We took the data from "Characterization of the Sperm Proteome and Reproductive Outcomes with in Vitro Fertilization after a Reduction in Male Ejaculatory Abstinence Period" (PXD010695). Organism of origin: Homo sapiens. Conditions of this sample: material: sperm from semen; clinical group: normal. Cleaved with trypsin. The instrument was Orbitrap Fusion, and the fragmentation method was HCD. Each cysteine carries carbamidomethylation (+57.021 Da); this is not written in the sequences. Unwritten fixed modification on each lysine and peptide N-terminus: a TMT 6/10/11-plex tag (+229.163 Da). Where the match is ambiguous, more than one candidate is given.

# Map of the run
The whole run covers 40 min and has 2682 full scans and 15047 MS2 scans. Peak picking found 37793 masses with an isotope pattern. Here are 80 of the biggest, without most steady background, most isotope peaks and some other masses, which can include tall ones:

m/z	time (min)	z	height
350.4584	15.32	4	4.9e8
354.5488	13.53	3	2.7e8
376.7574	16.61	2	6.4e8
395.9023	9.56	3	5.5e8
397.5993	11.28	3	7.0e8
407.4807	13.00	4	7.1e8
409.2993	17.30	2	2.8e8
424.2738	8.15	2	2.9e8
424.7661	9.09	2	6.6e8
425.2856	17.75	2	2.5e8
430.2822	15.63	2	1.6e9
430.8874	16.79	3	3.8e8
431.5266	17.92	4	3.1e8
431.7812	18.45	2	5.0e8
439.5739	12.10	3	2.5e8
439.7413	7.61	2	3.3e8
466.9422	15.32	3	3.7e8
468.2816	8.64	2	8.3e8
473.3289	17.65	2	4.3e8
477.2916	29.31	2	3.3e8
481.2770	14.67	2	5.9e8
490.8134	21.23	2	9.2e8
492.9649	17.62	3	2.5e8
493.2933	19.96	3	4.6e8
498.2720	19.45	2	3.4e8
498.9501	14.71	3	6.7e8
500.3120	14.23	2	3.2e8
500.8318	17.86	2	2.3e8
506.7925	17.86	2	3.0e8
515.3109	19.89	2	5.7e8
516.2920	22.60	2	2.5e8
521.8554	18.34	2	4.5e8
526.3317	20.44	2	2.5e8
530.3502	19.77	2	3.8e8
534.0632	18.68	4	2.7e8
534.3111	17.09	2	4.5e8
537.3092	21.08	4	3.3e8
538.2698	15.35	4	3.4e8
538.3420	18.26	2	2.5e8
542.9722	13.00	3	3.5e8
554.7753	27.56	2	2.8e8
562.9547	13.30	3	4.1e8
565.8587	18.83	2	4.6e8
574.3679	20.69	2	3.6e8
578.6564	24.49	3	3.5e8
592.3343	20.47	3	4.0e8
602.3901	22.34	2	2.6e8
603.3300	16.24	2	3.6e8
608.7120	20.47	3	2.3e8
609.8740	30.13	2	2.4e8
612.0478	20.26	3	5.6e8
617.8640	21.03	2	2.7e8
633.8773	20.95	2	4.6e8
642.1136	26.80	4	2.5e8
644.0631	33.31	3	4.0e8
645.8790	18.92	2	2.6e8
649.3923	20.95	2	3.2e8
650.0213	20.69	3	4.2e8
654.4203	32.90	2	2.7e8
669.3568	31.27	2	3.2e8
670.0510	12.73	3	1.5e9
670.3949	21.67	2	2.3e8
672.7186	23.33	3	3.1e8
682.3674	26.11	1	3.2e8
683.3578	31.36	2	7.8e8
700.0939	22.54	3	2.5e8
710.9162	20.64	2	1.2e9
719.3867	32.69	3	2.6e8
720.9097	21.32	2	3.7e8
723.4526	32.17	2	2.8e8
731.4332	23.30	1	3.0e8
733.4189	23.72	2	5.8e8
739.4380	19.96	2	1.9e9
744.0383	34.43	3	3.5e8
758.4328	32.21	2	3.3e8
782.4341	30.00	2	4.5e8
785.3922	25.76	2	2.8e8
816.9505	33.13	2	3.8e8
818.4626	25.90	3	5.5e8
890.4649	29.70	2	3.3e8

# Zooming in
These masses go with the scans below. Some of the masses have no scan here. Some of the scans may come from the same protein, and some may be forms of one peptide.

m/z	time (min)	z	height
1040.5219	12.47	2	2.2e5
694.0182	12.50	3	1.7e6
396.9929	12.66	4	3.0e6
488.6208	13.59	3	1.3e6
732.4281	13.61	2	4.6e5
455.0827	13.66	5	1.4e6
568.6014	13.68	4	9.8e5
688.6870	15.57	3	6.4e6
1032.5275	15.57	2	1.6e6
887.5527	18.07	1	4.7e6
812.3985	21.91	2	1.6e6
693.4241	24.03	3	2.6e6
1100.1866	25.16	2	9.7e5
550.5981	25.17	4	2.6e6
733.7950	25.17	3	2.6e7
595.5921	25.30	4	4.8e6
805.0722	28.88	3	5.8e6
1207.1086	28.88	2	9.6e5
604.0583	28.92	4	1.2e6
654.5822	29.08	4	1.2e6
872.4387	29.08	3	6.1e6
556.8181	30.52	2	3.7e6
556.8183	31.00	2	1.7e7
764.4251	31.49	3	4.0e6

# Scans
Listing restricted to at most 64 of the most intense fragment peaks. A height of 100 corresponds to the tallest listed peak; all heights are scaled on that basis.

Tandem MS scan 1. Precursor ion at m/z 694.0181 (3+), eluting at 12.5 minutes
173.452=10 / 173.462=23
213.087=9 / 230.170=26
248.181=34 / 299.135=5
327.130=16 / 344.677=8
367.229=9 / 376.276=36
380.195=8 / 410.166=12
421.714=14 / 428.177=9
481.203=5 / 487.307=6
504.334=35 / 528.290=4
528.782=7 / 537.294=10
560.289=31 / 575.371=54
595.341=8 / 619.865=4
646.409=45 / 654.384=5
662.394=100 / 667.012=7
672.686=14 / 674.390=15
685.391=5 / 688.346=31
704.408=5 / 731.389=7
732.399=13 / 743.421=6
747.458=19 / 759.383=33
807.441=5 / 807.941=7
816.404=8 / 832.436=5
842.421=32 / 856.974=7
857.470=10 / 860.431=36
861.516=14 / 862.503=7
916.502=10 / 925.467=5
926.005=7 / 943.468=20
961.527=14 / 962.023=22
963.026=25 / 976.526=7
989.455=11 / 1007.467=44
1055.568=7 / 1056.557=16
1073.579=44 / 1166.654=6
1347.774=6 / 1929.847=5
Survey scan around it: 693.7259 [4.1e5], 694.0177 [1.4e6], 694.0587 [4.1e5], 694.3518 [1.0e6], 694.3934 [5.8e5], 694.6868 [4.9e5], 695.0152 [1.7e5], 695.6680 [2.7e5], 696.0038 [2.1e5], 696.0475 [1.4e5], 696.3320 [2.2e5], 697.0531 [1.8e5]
Suggested sequence: NTDQATM(ox)PDNTAAQK 99%
Protein: Myosin-14 (MYH14, Q7Z406)
Annotation: 376.276 [y1], 504.334 [y2], 575.371 [y3], 646.409 [y4], 747.458 [y5], 976.526 [y7], 1073.579 [y8], 537.294 [y8++], 560.289 [b3], 688.346 [b4], 759.383 [b5], 860.431 [b6], 1007.467 [b7], 487.307 [y2-NH3], 1055.568 [y8-H2O], 1056.557 [y8-NH3], 528.290 [y8-H2O++], 528.782 [y8-NH3++], 842.421 [b6-H2O], 943.468 [b7-CH4SO], 989.455 [b7-H2O], 731.389 [a5], 832.436 [a6], 672.686 [p-CH4SO+++], 213.087 [int(PD)], 327.130 [int(PDN)], 428.177 [int(PDNT)], 230.170 [intact tag]

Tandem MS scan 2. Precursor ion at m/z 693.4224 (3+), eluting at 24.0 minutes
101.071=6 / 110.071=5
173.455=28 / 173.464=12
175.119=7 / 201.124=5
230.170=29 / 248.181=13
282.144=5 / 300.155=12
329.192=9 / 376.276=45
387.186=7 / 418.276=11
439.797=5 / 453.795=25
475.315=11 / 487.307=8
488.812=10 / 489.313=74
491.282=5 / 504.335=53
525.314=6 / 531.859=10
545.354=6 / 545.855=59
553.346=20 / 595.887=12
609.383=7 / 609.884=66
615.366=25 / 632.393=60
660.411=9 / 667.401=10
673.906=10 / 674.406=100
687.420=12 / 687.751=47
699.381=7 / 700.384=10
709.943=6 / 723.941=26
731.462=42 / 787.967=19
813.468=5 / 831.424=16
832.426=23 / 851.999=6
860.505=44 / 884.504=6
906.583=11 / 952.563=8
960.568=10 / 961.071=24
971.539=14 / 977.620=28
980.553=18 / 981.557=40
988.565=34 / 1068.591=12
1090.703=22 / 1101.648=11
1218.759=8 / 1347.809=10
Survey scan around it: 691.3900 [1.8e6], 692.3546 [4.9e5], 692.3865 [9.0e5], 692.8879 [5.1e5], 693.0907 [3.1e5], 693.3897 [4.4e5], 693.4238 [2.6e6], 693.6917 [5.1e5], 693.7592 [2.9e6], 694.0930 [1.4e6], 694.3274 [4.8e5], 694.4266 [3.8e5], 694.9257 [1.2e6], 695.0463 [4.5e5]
Suggested sequence: KFTAAIQEVQQK 99%
Protein: Dynein regulatory complex subunit 4 (GAS8, O95995)
Annotation: 376.276 [y1], 504.335 [y2], 632.393 [y3], 731.462 [y4], 860.505 [y5], 988.565 [y6], 1101.648 [y7], 418.276 [b3++], 906.583 [b4], 453.795 [b4++], 977.620 [b5], 489.313 [b5++], 1090.703 [b6], 545.855 [b6++], 1218.759 [b7], 609.884 [b7++], 1347.809 [b8], 674.406 [b8++], 723.941 [b9++], 787.967 [b10++], 851.999 [b11++], 487.307 [y2-NH3], 615.366 [y3-NH3], 971.539 [y6-NH3], 687.420 [p-H2O+++], 687.751 [p-NH3+++], 101.071 [imm(Q)], 230.170 [intact tag]

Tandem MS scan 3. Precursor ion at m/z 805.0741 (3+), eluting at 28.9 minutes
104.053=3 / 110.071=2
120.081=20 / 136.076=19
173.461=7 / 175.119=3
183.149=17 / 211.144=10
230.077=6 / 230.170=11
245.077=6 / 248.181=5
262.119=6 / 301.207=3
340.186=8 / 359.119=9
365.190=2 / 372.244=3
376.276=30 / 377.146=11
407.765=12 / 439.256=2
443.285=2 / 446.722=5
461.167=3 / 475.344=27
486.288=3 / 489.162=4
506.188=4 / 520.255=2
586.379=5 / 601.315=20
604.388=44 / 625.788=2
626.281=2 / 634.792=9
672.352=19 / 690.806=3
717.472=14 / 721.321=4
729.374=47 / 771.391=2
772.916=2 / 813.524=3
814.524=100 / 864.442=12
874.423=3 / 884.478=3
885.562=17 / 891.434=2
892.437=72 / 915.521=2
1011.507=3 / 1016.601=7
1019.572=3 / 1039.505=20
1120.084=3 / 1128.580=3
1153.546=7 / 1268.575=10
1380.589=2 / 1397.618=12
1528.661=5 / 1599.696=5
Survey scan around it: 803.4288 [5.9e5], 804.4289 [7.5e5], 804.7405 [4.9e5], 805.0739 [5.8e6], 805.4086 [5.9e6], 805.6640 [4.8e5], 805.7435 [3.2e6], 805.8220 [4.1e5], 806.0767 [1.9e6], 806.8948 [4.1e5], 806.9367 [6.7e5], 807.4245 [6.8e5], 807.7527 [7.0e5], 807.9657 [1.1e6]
Suggested sequence: AANDAGYFNDEMAPIEVK 99%
Protein: 3-ketoacyl-CoA thiolase, mitochondrial (ACAA2, P42765)
Annotation: 376.276 [y1], 475.344 [y2], 604.388 [y3], 717.472 [y4], 814.524 [y5], 407.765 [y5++], 885.562 [y6], 443.285 [y6++], 1016.601 [y7], 301.207 [b1], 372.244 [b2], 486.288 [b3], 601.315 [b4], 672.352 [b5], 729.374 [b6], 892.437 [b7], 1039.505 [b8], 1153.546 [b9], 1268.575 [b10], 1397.618 [b11], 1528.661 [b12], 1599.696 [b13], 586.379 [y3-H2O], 874.423 [b7-H2O], 1380.589 [b11-NH3], 864.442 [a7], 1011.507 [a8], 183.149 [int(PI-CO)], 211.144 [int(PI)], 230.077 [int(ND)], 245.077 [int(DE)], 262.119 [int(FN)], 340.186 [int(PIE)], 359.119 [int(NDE)], 377.146 [int(FND)], 439.256 [int(PIEV)], 506.188 [int(FNDE)], 104.053 [imm(M)], 120.081 [imm(F)], 136.076 [imm(Y)], 230.170 [intact tag]

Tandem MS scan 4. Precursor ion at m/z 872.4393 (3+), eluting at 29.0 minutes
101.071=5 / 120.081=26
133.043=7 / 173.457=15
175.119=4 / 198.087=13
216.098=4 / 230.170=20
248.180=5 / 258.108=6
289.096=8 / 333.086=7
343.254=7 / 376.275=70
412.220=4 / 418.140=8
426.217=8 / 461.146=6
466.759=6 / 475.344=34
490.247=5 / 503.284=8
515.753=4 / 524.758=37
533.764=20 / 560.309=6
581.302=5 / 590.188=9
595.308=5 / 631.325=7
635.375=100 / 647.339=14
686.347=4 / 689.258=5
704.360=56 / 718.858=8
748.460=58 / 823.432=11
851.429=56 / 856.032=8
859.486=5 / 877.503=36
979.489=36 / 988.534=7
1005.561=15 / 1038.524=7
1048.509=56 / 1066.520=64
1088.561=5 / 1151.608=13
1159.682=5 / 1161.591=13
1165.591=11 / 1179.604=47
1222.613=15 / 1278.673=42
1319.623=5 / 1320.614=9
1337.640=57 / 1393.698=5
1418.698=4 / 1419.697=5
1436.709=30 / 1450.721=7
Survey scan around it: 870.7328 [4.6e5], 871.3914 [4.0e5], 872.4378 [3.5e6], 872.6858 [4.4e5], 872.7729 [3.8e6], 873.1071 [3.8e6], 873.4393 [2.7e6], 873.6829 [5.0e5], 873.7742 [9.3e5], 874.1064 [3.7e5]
Suggested sequence: LCGSGFQSIVN(deam)GCQEICVK 99%
Protein: 3-ketoacyl-CoA thiolase, mitochondrial (ACAA2, P42765)
Annotation: 376.275 [y1], 475.344 [y2], 635.375 [y3], 748.460 [y4], 877.503 [y5], 1005.561 [y6], 1165.591 [y7], 1222.613 [y8], 1337.640 [y9], 1436.709 [y10], 718.858 [y10++], 343.254 [b1], 503.284 [b2], 560.309 [b3], 647.339 [b4], 704.360 [b5], 851.429 [b6], 979.489 [b7], 1066.520 [b8], 1179.604 [b9], 1278.673 [b10], 1393.698 [b11], 1450.721 [b12], 859.486 [y5-H2O], 988.534 [y6-NH3], 1319.623 [y9-H2O], 1320.614 [y9-NH3], 1418.698 [y10-H2O], 686.347 [b5-H2O], 1048.509 [b8-H2O], 1161.591 [b9-H2O], 823.432 [a6], 1038.524 [a8], 1151.608 [a9], 198.087 [int(QS-H2O)], 216.098 [int(QS)], 258.108 [int(QE)], 289.096 [int(CQ)], 333.086 [int(N(deam)GC)], 418.140 [int(CQE)], 461.146 [int(N(deam)GCQ)], 101.071 [imm(Q)], 120.081 [imm(F)], 133.043 [imm(C(cam))], 230.170 [intact tag], 1419.697 [y10-H2O M+1]

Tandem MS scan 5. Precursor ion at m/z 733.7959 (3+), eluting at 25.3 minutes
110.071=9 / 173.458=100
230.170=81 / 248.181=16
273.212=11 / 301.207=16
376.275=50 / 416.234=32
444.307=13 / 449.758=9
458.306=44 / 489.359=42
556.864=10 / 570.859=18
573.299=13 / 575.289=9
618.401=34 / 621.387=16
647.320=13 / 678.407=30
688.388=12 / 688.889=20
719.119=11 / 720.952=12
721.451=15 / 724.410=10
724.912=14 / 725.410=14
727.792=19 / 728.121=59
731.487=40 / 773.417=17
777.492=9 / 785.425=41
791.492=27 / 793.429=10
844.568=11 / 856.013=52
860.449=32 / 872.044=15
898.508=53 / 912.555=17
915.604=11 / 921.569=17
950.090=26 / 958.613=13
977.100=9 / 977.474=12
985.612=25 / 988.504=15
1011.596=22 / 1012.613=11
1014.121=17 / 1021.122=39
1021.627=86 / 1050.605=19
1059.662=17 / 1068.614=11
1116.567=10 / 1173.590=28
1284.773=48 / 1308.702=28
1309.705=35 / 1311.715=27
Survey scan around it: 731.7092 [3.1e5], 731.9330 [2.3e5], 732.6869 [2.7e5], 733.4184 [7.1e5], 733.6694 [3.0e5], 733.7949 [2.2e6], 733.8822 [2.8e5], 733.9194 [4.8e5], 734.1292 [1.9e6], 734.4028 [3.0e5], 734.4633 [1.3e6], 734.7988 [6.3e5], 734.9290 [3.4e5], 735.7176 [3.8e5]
Suggested sequence: AGVTKPQTNLLELK 99%
Protein: Sperm-associated microtubule inner protein 4 (SPMIP4, Q8N865)
Annotation: 376.275 [y1], 489.359 [y2], 618.401 [y3], 731.487 [y4], 844.568 [y5], 958.613 [y6], 1059.662 [y7], 1284.773 [y9], 872.044 [y11++], 921.569 [y12++], 950.090 [y13++], 301.207 [b1], 915.604 [b5], 458.306 [b5++], 570.859 [b7++], 621.387 [b8++], 678.407 [b9++], 791.492 [b11++], 856.013 [b12++], 912.555 [b13++], 273.212 [a1], 727.792 [p-H2O+++], 728.121 [p-NH3+++], 230.170 [intact tag]

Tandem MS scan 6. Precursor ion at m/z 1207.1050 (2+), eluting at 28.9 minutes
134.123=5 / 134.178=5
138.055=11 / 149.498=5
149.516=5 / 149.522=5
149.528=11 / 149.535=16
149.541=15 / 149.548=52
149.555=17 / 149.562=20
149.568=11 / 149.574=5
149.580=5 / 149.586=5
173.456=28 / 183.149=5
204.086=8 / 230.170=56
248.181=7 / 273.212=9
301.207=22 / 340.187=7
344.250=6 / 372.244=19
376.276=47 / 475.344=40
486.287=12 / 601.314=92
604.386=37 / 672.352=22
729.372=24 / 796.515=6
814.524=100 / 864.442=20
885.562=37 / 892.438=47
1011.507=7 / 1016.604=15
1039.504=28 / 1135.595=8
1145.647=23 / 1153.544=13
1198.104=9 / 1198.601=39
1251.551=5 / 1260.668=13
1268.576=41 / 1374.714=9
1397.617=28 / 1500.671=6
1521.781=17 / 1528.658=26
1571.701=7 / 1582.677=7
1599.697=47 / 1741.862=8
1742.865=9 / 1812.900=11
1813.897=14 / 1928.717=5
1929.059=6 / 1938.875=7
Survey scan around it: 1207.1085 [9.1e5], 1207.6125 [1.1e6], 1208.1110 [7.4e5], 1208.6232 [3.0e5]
The same neutral mass as scan 3, in a different charge state and at about the same time. The peaks in common include scan 3's b12, b13, y1, y2, y3, y5, y6 and y7.
Suggested sequence: AANDAGYFNDEMAPIEVK 99%
Protein: 3-ketoacyl-CoA thiolase, mitochondrial (ACAA2, P42765)
Annotation: 376.276 [y1], 475.344 [y2], 604.386 [y3], 814.524 [y5], 885.562 [y6], 1016.604 [y7], 1145.647 [y8], 1260.668 [y9], 1374.714 [y10], 1521.781 [y11], 1741.862 [y13], 1812.900 [y14], 301.207 [b1], 372.244 [b2], 486.287 [b3], 601.314 [b4], 672.352 [b5], 729.372 [b6], 892.438 [b7], 1039.504 [b8], 1153.544 [b9], 1268.576 [b10], 1397.617 [b11], 1528.658 [b12], 1599.697 [b13], 1938.875 [b16], 796.515 [y5-H2O], 1251.551 [b10-NH3], 1582.677 [b13-NH3], 273.212 [a1], 344.250 [a2], 864.442 [a7], 1011.507 [a8], 1500.671 [a12], 1571.701 [a13], 1198.104 [p-H2O++], 1198.601 [p-NH3++], 340.187 [int(PIE)], 230.170 [intact tag], 1742.865 [y13 M+1], 1813.897 [y14 M+1]

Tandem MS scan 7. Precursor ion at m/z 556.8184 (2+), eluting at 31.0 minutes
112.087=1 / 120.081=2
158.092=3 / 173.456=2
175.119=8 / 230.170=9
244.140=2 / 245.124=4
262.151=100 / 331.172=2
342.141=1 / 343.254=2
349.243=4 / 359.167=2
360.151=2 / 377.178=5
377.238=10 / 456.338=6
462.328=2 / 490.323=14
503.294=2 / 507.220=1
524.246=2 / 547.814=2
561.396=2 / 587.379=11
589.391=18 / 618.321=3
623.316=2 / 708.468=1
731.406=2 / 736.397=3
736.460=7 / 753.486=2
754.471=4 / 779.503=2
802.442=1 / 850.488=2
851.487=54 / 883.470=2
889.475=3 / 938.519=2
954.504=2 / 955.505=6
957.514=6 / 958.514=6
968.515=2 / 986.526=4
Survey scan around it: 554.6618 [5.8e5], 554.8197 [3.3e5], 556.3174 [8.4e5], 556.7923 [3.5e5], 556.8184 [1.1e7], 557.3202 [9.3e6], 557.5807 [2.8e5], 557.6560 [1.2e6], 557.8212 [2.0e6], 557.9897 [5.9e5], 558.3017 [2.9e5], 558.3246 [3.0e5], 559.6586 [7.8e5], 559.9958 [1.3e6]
Suggested sequence: FLVFN(deam)SR 99%
Protein: Glycerol kinase 3 (GK3, Q14409)
Annotation: 175.119 [y1], 262.151 [y2], 377.178 [y3], 524.246 [y4], 623.316 [y5], 736.397 [y6], 377.238 [b1], 490.323 [b2], 589.391 [b3], 736.460 [b4], 851.487 [b5], 938.519 [b6], 158.092 [y1-NH3], 244.140 [y2-H2O], 245.124 [y2-NH3], 359.167 [y3-H2O], 360.151 [y3-NH3], 507.220 [y4-NH3], 349.243 [a1], 462.328 [a2], 561.396 [a3], 708.468 [a4], 547.814 [p-H2O++], 112.087 [imm(R-NH3)], 120.081 [imm(F)], 230.170 [intact tag]

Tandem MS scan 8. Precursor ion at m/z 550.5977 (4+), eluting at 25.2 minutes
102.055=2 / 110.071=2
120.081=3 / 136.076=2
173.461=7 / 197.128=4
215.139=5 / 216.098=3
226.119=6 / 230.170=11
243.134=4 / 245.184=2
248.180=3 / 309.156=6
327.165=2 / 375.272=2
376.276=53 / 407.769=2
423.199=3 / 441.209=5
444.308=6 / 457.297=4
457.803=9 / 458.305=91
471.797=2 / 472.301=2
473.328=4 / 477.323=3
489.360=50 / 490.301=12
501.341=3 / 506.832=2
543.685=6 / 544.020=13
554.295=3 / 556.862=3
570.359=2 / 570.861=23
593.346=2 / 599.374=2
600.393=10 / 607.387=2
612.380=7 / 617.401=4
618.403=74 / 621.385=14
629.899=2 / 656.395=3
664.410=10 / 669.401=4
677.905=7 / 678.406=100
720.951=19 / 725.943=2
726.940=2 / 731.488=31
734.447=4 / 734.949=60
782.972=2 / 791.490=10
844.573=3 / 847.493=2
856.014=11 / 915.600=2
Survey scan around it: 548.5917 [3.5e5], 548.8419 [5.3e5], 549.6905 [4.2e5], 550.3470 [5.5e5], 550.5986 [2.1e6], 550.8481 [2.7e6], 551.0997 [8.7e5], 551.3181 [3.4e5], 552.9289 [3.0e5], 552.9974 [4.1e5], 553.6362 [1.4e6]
Same neutral mass as scan 5, at another charge and at about the same time. The peaks in common include that scan's b9++, b11++, b12++, y1, y2, y3, y4 and y5.
Suggested sequence: AGVTKPQTNLLELK 99%
Protein: Sperm-associated microtubule inner protein 4 (SPMIP4, Q8N865)
Annotation: 376.276 [y1], 489.360 [y2], 245.184 [y2++], 618.403 [y3], 731.488 [y4], 844.573 [y5], 457.297 [b3], 915.600 [b5], 458.305 [b5++], 506.832 [b6++], 570.861 [b7++], 621.385 [b8++], 678.406 [b9++], 734.949 [b10++], 791.490 [b11++], 856.014 [b12++], 600.393 [y3-H2O], 612.380 [b8-H2O++], 669.401 [b9-H2O++], 725.943 [b10-H2O++], 782.972 [b11-NH3++], 847.493 [b12-NH3++], 215.139 [int(LE-CO)], 216.098 [int(TN)], 226.119 [int(PQ)], 243.134 [int(LE)], 309.156 [int(PQT-H2O)], 327.165 [int(PQT)], 441.209 [int(PQTN)], 554.295 [int(PQTNL)], 102.055 [imm(E)], 230.170 [intact tag]

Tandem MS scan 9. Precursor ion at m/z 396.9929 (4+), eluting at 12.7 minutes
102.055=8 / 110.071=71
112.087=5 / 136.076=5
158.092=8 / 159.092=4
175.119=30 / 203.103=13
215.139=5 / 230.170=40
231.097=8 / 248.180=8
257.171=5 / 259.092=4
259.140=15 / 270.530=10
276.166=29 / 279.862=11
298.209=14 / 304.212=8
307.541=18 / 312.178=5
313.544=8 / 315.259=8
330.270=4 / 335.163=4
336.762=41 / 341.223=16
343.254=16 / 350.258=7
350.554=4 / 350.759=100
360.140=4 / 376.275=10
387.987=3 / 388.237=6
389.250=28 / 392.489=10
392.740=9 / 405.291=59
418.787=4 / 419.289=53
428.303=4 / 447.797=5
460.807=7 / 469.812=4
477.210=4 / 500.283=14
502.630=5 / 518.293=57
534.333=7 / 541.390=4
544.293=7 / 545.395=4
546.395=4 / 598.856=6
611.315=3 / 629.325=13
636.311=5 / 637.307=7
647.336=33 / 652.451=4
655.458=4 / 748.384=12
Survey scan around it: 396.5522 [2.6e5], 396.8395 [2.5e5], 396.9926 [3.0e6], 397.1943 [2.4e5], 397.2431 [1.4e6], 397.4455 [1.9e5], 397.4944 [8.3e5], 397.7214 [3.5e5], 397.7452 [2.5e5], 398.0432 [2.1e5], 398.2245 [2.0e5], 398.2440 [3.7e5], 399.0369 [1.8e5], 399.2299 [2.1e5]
Suggested sequence: LKHTEEITR 99%
Protein: Dynein regulatory complex subunit 4 (GAS8, O95995)
Annotation: 175.119 [y1], 276.166 [y2], 389.250 [y3], 518.293 [y4], 647.336 [y5], 748.384 [y6], 343.254 [b1], 350.759 [b2++], 419.289 [b3++], 279.862 [b3+++], 469.812 [b4++], 313.544 [b4+++], 534.333 [b5++], 598.856 [b6++], 158.092 [y1-NH3], 259.140 [y2-NH3], 500.283 [y4-H2O], 629.325 [y5-H2O], 460.807 [b4-H2O++], 315.259 [a1], 392.489 [p-H2O++++], 392.740 [p-NH3++++], 203.103 [int(TE-CO)], 215.139 [int(IT)], 231.097 [int(TE)], 259.092 [int(EE)], 360.140 [int(TEE)], 102.055 [imm(E)], 110.071 [imm(H)], 112.087 [imm(R-NH3)], 230.170 [intact tag]

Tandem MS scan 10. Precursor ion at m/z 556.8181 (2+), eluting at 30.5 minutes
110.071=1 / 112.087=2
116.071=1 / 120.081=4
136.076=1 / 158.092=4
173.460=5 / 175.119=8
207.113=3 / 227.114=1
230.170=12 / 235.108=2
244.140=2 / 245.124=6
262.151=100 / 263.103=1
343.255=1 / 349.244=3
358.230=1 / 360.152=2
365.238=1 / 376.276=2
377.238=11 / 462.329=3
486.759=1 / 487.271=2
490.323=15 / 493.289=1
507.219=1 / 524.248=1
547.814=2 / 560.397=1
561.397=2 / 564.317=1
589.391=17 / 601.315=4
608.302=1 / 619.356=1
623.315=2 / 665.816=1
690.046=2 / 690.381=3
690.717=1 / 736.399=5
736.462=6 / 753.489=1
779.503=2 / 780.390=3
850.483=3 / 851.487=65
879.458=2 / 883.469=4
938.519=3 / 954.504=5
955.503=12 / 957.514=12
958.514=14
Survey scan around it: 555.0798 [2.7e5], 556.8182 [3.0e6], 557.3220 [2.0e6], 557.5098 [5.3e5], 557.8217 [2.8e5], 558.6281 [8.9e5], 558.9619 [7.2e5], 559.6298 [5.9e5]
Same precursor as scan 7. Recurring here: scan 7's b4, b5, b6, y1, y2, y4, y5 and y6.
Suggested sequence: FLVFN(deam)SR 99%
Protein: Glycerol kinase 3 (GK3, Q14409)
Annotation: 175.119 [y1], 262.151 [y2], 524.248 [y4], 623.315 [y5], 736.399 [y6], 377.238 [b1], 490.323 [b2], 589.391 [b3], 736.462 [b4], 851.487 [b5], 938.519 [b6], 158.092 [y1-NH3], 244.140 [y2-H2O], 245.124 [y2-NH3], 360.152 [y3-NH3], 507.219 [y4-NH3], 349.244 [a1], 462.329 [a2], 561.397 [a3], 547.814 [p-H2O++], 235.108 [int(FN(deam)-CO)], 263.103 [int(FN(deam))], 112.087 [imm(R-NH3)], 120.081 [imm(F)], 230.170 [intact tag]

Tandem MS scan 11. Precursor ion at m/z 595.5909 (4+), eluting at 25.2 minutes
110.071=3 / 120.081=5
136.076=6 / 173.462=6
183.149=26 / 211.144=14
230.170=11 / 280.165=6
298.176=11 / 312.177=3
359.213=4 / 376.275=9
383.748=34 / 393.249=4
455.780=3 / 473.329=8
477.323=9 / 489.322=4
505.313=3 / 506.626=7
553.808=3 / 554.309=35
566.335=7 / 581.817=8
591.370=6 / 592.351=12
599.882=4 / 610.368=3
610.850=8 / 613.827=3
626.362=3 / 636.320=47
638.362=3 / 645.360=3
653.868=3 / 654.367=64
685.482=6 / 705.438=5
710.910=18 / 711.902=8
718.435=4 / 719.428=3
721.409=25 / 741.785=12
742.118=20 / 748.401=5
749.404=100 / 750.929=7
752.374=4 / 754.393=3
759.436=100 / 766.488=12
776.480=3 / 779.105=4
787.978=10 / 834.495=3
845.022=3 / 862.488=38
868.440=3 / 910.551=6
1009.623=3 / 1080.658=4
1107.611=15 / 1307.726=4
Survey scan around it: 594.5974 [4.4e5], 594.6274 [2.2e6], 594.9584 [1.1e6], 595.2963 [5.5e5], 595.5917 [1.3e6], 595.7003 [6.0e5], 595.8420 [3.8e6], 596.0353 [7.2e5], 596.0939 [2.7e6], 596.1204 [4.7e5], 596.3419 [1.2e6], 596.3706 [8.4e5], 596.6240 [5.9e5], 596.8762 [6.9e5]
Suggested sequence: EYGGIIPISLPEDHRPK 99%
Protein: Sperm-associated microtubule inner protein 4 (SPMIP4, Q8N865)
Annotation: 376.275 [y1], 473.329 [y2], 766.488 [y4], 383.748 [y4++], 1107.611 [y7], 554.309 [y7++], 610.850 [y8++], 1307.726 [y9], 654.367 [y9++], 710.910 [y10++], 759.436 [y11++], 506.626 [y11+++], 359.213 [b1], 636.320 [b4], 749.404 [b5], 862.488 [b6], 645.360 [y9-H2O++], 750.929 [y11-NH3++], 721.409 [a5], 834.495 [a6], 183.149 [int(IP-CO)], 211.144 [int(IP)], 280.165 [int(PIS-H2O)], 298.176 [int(PIS)], 110.071 [imm(H)], 136.076 [imm(Y)], 230.170 [intact tag]

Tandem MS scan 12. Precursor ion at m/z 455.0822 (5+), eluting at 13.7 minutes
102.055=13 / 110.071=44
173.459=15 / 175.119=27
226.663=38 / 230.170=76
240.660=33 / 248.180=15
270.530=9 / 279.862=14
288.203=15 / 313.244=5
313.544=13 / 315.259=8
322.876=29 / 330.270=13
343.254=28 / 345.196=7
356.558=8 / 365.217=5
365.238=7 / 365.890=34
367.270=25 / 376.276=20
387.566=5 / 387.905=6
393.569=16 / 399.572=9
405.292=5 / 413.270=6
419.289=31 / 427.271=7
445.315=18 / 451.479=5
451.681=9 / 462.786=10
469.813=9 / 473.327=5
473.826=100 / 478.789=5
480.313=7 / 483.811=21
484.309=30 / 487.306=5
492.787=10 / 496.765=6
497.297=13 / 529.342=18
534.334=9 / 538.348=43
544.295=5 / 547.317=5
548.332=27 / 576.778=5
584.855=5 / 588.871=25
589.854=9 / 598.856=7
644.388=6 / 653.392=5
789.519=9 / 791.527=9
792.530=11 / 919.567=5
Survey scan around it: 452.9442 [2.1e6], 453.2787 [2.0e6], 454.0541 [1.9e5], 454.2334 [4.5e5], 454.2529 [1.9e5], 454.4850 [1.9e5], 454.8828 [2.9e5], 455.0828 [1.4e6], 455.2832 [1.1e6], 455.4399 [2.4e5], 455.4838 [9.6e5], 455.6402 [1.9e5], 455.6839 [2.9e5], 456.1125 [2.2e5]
Suggested sequence: LHKEETEGGVKK 99%
Protein: Cilia- and flagella-associated protein 46 (CFAP46, Q8IYW2)
Annotation: 376.276 [y1], 367.270 [y2++], 445.315 [y4++], 473.826 [y5++], 538.348 [y6++], 588.871 [y7++], 653.392 [y8++], 343.254 [b1], 480.313 [b2], 240.660 [b2++], 419.289 [b3++], 279.862 [b3+++], 483.811 [b4++], 322.876 [b4+++], 548.332 [b5++], 365.890 [b5+++], 598.856 [b6++], 399.572 [b6+++], 529.342 [y6-H2O++], 644.388 [y8-H2O++], 589.854 [b6-H2O++], 315.259 [a1], 451.479 [p-H2O^5], 451.681 [p-NH3^5], 487.306 [int(KE)], 102.055 [imm(E)], 110.071 [imm(H)], 230.170 [intact tag]

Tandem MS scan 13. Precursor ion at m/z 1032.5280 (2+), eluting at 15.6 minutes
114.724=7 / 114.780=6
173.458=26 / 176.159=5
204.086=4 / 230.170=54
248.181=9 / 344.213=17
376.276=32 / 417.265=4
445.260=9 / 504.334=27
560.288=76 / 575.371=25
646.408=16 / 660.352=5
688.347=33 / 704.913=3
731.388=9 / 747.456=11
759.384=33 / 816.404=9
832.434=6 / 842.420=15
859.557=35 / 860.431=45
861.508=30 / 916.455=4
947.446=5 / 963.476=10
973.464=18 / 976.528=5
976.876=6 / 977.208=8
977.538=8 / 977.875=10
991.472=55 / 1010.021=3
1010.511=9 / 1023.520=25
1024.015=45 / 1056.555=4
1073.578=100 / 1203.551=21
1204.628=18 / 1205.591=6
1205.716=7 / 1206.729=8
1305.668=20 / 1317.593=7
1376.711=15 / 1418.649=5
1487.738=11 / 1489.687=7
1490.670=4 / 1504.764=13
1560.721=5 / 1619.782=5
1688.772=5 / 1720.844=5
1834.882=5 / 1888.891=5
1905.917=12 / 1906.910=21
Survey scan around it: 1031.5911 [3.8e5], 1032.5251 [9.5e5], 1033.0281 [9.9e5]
Relative to scan 1, this peptide measures about 15.99 Da lighter. Recurring here: scan 1's b6, y1, y2, y3, y4, y5, y7 and y8. Moved by the same mass: that scan's b7 to 991.472.
Suggested sequence: NTDQATMPDNTAAQK 99%
Protein: Myosin-14 (MYH14, Q7Z406)
Annotation: 376.276 [y1], 504.334 [y2], 575.371 [y3], 646.408 [y4], 747.456 [y5], 861.508 [y6], 976.528 [y7], 1073.578 [y8], 1204.628 [y9], 1305.668 [y10], 1376.711 [y11], 1504.764 [y12], 1619.782 [y13], 1720.844 [y14], 344.213 [b1], 445.260 [b2], 560.288 [b3], 688.347 [b4], 759.384 [b5], 860.431 [b6], 991.472 [b7], 1203.551 [b9], 1317.593 [b10], 1418.649 [b11], 1489.687 [b12], 1560.721 [b13], 1688.772 [b14], 1056.555 [y8-NH3], 1487.738 [y12-NH3], 842.420 [b6-H2O], 973.464 [b7-H2O], 417.265 [a2], 660.352 [a4], 731.388 [a5], 832.434 [a6], 963.476 [a7], 1023.520 [p-H2O++], 1024.015 [p-NH3++], 230.170 [intact tag]

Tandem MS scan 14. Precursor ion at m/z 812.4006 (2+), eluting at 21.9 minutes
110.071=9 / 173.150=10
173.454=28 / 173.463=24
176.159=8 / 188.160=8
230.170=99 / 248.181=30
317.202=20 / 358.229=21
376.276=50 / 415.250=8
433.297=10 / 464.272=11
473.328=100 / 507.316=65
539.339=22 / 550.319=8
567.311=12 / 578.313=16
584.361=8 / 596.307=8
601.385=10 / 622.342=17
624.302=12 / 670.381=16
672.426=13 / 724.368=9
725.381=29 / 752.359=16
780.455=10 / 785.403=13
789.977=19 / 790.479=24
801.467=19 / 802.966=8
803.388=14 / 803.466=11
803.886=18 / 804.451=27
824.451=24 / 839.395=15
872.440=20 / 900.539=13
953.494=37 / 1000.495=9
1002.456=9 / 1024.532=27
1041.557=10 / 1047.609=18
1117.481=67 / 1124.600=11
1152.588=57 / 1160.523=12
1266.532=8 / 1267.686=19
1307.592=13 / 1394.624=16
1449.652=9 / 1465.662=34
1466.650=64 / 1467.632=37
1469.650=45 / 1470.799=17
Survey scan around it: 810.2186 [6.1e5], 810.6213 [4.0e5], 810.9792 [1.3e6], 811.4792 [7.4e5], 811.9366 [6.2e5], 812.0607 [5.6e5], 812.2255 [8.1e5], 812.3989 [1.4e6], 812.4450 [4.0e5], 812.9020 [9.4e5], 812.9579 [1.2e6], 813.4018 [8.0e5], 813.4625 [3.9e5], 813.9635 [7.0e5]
Suggested sequence: SFCQSYDMK 99%
Protein: Protein MON2 homolog (MON2, Q7Z3U7)
Annotation: 376.276 [y1], 507.316 [y2], 622.342 [y3], 785.403 [y4], 872.440 [y5], 1000.495 [y6], 1160.523 [y7], 1307.592 [y8], 317.202 [b1], 464.272 [b2], 624.302 [b3], 752.359 [b4], 839.395 [b5], 1002.456 [b6], 1117.481 [b7], 596.307 [a3], 724.368 [a4], 803.388 [p-H2O++], 803.886 [p-NH3++], 230.170 [intact tag]
Probably mixed in: QGYFVEAQPK, 2+, precursor 812.96. Ions: 415.250 [b2], 473.328 [y2], 578.313 [b3], 601.385 [y3], 672.426 [y4], 725.381 [b4], 801.467 [y5], 824.451 [b5], 900.539 [y6], 953.494 [b6], 1024.532 [b7], 1047.609 [y7], 1152.588 [b8], 1267.686 [y9]

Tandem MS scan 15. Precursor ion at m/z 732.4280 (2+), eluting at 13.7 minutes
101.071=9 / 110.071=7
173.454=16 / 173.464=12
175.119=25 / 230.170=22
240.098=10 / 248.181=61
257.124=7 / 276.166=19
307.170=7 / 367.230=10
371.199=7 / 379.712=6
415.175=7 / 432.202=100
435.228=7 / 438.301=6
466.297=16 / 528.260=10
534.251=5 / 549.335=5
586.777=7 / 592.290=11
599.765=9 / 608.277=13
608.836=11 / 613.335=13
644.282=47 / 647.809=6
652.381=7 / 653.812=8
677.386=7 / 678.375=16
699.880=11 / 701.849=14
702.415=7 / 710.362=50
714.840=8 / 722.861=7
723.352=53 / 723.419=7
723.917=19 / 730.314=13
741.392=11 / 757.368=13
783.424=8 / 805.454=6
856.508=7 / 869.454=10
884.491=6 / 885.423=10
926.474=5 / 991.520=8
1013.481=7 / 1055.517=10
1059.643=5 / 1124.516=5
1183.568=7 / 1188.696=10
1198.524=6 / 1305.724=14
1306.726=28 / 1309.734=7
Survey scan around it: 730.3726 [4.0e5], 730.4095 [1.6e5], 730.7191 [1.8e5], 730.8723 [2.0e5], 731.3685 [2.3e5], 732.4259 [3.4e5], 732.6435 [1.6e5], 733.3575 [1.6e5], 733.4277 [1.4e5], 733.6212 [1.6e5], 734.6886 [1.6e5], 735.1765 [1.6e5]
Suggested sequence: KTLEEETR 90%
Protein: Myosin-14 (MYH14, Q7Z406)
Annotation: 175.119 [y1], 276.166 [y2], 534.251 [y4], 1059.643 [b5], 1188.696 [b6], 723.419 [p-H2O++], 723.917 [p-NH3++], 230.170 [intact tag]
Probably mixed in: HVM(ox)QQGEQQQIPDPCR, 3+, precursor 732.69. Ions: 432.202 [y3], 466.297 [b2], 613.335 [b3], 644.282 [y5], 741.392 [b4], 757.368 [y6], 869.454 [b5], 885.423 [y7], 926.474 [b6], 1013.481 [y8], 1055.517 [b7], 1183.568 [b8]

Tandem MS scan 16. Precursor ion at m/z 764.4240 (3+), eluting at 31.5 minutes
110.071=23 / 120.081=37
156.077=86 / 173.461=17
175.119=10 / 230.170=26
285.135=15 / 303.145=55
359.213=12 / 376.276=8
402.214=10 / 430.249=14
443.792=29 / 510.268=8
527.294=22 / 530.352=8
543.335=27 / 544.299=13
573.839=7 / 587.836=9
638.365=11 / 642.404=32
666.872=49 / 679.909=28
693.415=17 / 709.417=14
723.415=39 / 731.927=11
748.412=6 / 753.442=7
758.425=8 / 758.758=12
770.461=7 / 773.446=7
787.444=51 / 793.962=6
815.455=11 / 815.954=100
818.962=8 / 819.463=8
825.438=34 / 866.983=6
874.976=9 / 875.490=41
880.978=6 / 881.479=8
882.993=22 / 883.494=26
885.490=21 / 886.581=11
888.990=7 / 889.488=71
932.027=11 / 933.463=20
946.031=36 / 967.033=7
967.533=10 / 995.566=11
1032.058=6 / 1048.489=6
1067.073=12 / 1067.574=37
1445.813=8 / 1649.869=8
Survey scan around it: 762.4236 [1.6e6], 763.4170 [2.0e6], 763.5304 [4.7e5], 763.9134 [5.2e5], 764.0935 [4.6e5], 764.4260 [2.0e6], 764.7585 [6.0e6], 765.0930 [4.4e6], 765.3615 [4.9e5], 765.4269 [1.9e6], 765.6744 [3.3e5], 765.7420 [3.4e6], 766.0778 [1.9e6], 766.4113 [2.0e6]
Suggested sequence: EALVPFKDFMQPPASR 99%
Protein: Protein MON2 homolog (MON2, Q7Z3U7)
Annotation: 175.119 [y1], 527.294 [y5], 933.463 [y8], 1048.489 [y9], 1649.869 [y12], 825.438 [y12++], 874.976 [y13++], 967.033 [y15++], 359.213 [b1], 430.249 [b2], 543.335 [b3], 642.404 [b4], 679.909 [b8++], 753.442 [b9++], 818.962 [b10++], 882.993 [b11++], 510.268 [y5-NH3], 758.425 [p-H2O+++], 758.758 [p-NH3+++], 120.081 [imm(F)], 230.170 [intact tag], 819.463 [b10++ M+1], 883.494 [b11++ M+1], 967.533 [y15++ M+1]

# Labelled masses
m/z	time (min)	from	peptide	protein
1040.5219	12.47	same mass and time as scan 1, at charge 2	NTDQATM(ox)PDNTAAQK	MYH14
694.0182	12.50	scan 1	NTDQATM(ox)PDNTAAQK	MYH14
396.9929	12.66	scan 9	LKHTEEITR	GAS8
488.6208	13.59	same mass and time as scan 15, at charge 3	KTLEEETR	MYH14
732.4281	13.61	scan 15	KTLEEETR	MYH14
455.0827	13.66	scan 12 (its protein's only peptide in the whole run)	LHKEETEGGVKK	CFAP46 (rests on one peptide)
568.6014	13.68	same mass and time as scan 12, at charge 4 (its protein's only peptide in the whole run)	LHKEETEGGVKK	CFAP46 (rests on one peptide)
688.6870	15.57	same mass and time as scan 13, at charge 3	NTDQATMPDNTAAQK	MYH14
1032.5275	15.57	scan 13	NTDQATMPDNTAAQK	MYH14
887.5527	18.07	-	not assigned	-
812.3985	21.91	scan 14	SFCQSYDMK	MON2
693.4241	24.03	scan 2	KFTAAIQEVQQK	GAS8
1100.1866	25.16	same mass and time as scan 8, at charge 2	AGVTKPQTNLLELK	SPMIP4
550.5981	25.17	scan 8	AGVTKPQTNLLELK	SPMIP4
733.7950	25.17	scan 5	AGVTKPQTNLLELK	SPMIP4
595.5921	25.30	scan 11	EYGGIIPISLPEDHRPK	SPMIP4
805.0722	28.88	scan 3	AANDAGYFNDEMAPIEVK	ACAA2
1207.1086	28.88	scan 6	AANDAGYFNDEMAPIEVK	ACAA2
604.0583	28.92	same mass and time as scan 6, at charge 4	AANDAGYFNDEMAPIEVK	ACAA2
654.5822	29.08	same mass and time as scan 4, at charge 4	LCGSGFQSIVN(deam)GCQEICVK	ACAA2
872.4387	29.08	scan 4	LCGSGFQSIVN(deam)GCQEICVK	ACAA2
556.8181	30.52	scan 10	FLVFN(deam)SR	GK3
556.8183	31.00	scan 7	FLVFN(deam)SR	GK3
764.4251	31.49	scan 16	EALVPFKDFMQPPASR	MON2

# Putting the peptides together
- Scans 1, 13 and 15: 2 peptides of Myosin-14 (MYH14, Q7Z406). These scans cover residues 385-399 and 1198-1205 of its 1995 residues.
- Scans 2 and 9: 2 peptides of Dynein regulatory complex subunit 4 (GAS8, O95995). These scans cover residues 165-173 and 348-359 of its 478 residues.
- Scans 3, 4 and 6: 2 peptides of 3-ketoacyl-CoA thiolase, mitochondrial (ACAA2, P42765). These scans cover residues 91-109 and 192-209 of its 397 residues.
- Scans 5, 8 and 11: 2 peptides of Sperm-associated microtubule inner protein 4 (SPMIP4, Q8N865). These scans cover residues 65-81 and 532-545 of its 590 residues.
- Scans 14 and 16: 2 peptides of Protein MON2 homolog (MON2, Q7Z3U7). These scans cover residues 371-379 and 1696-1711 of its 1717 residues.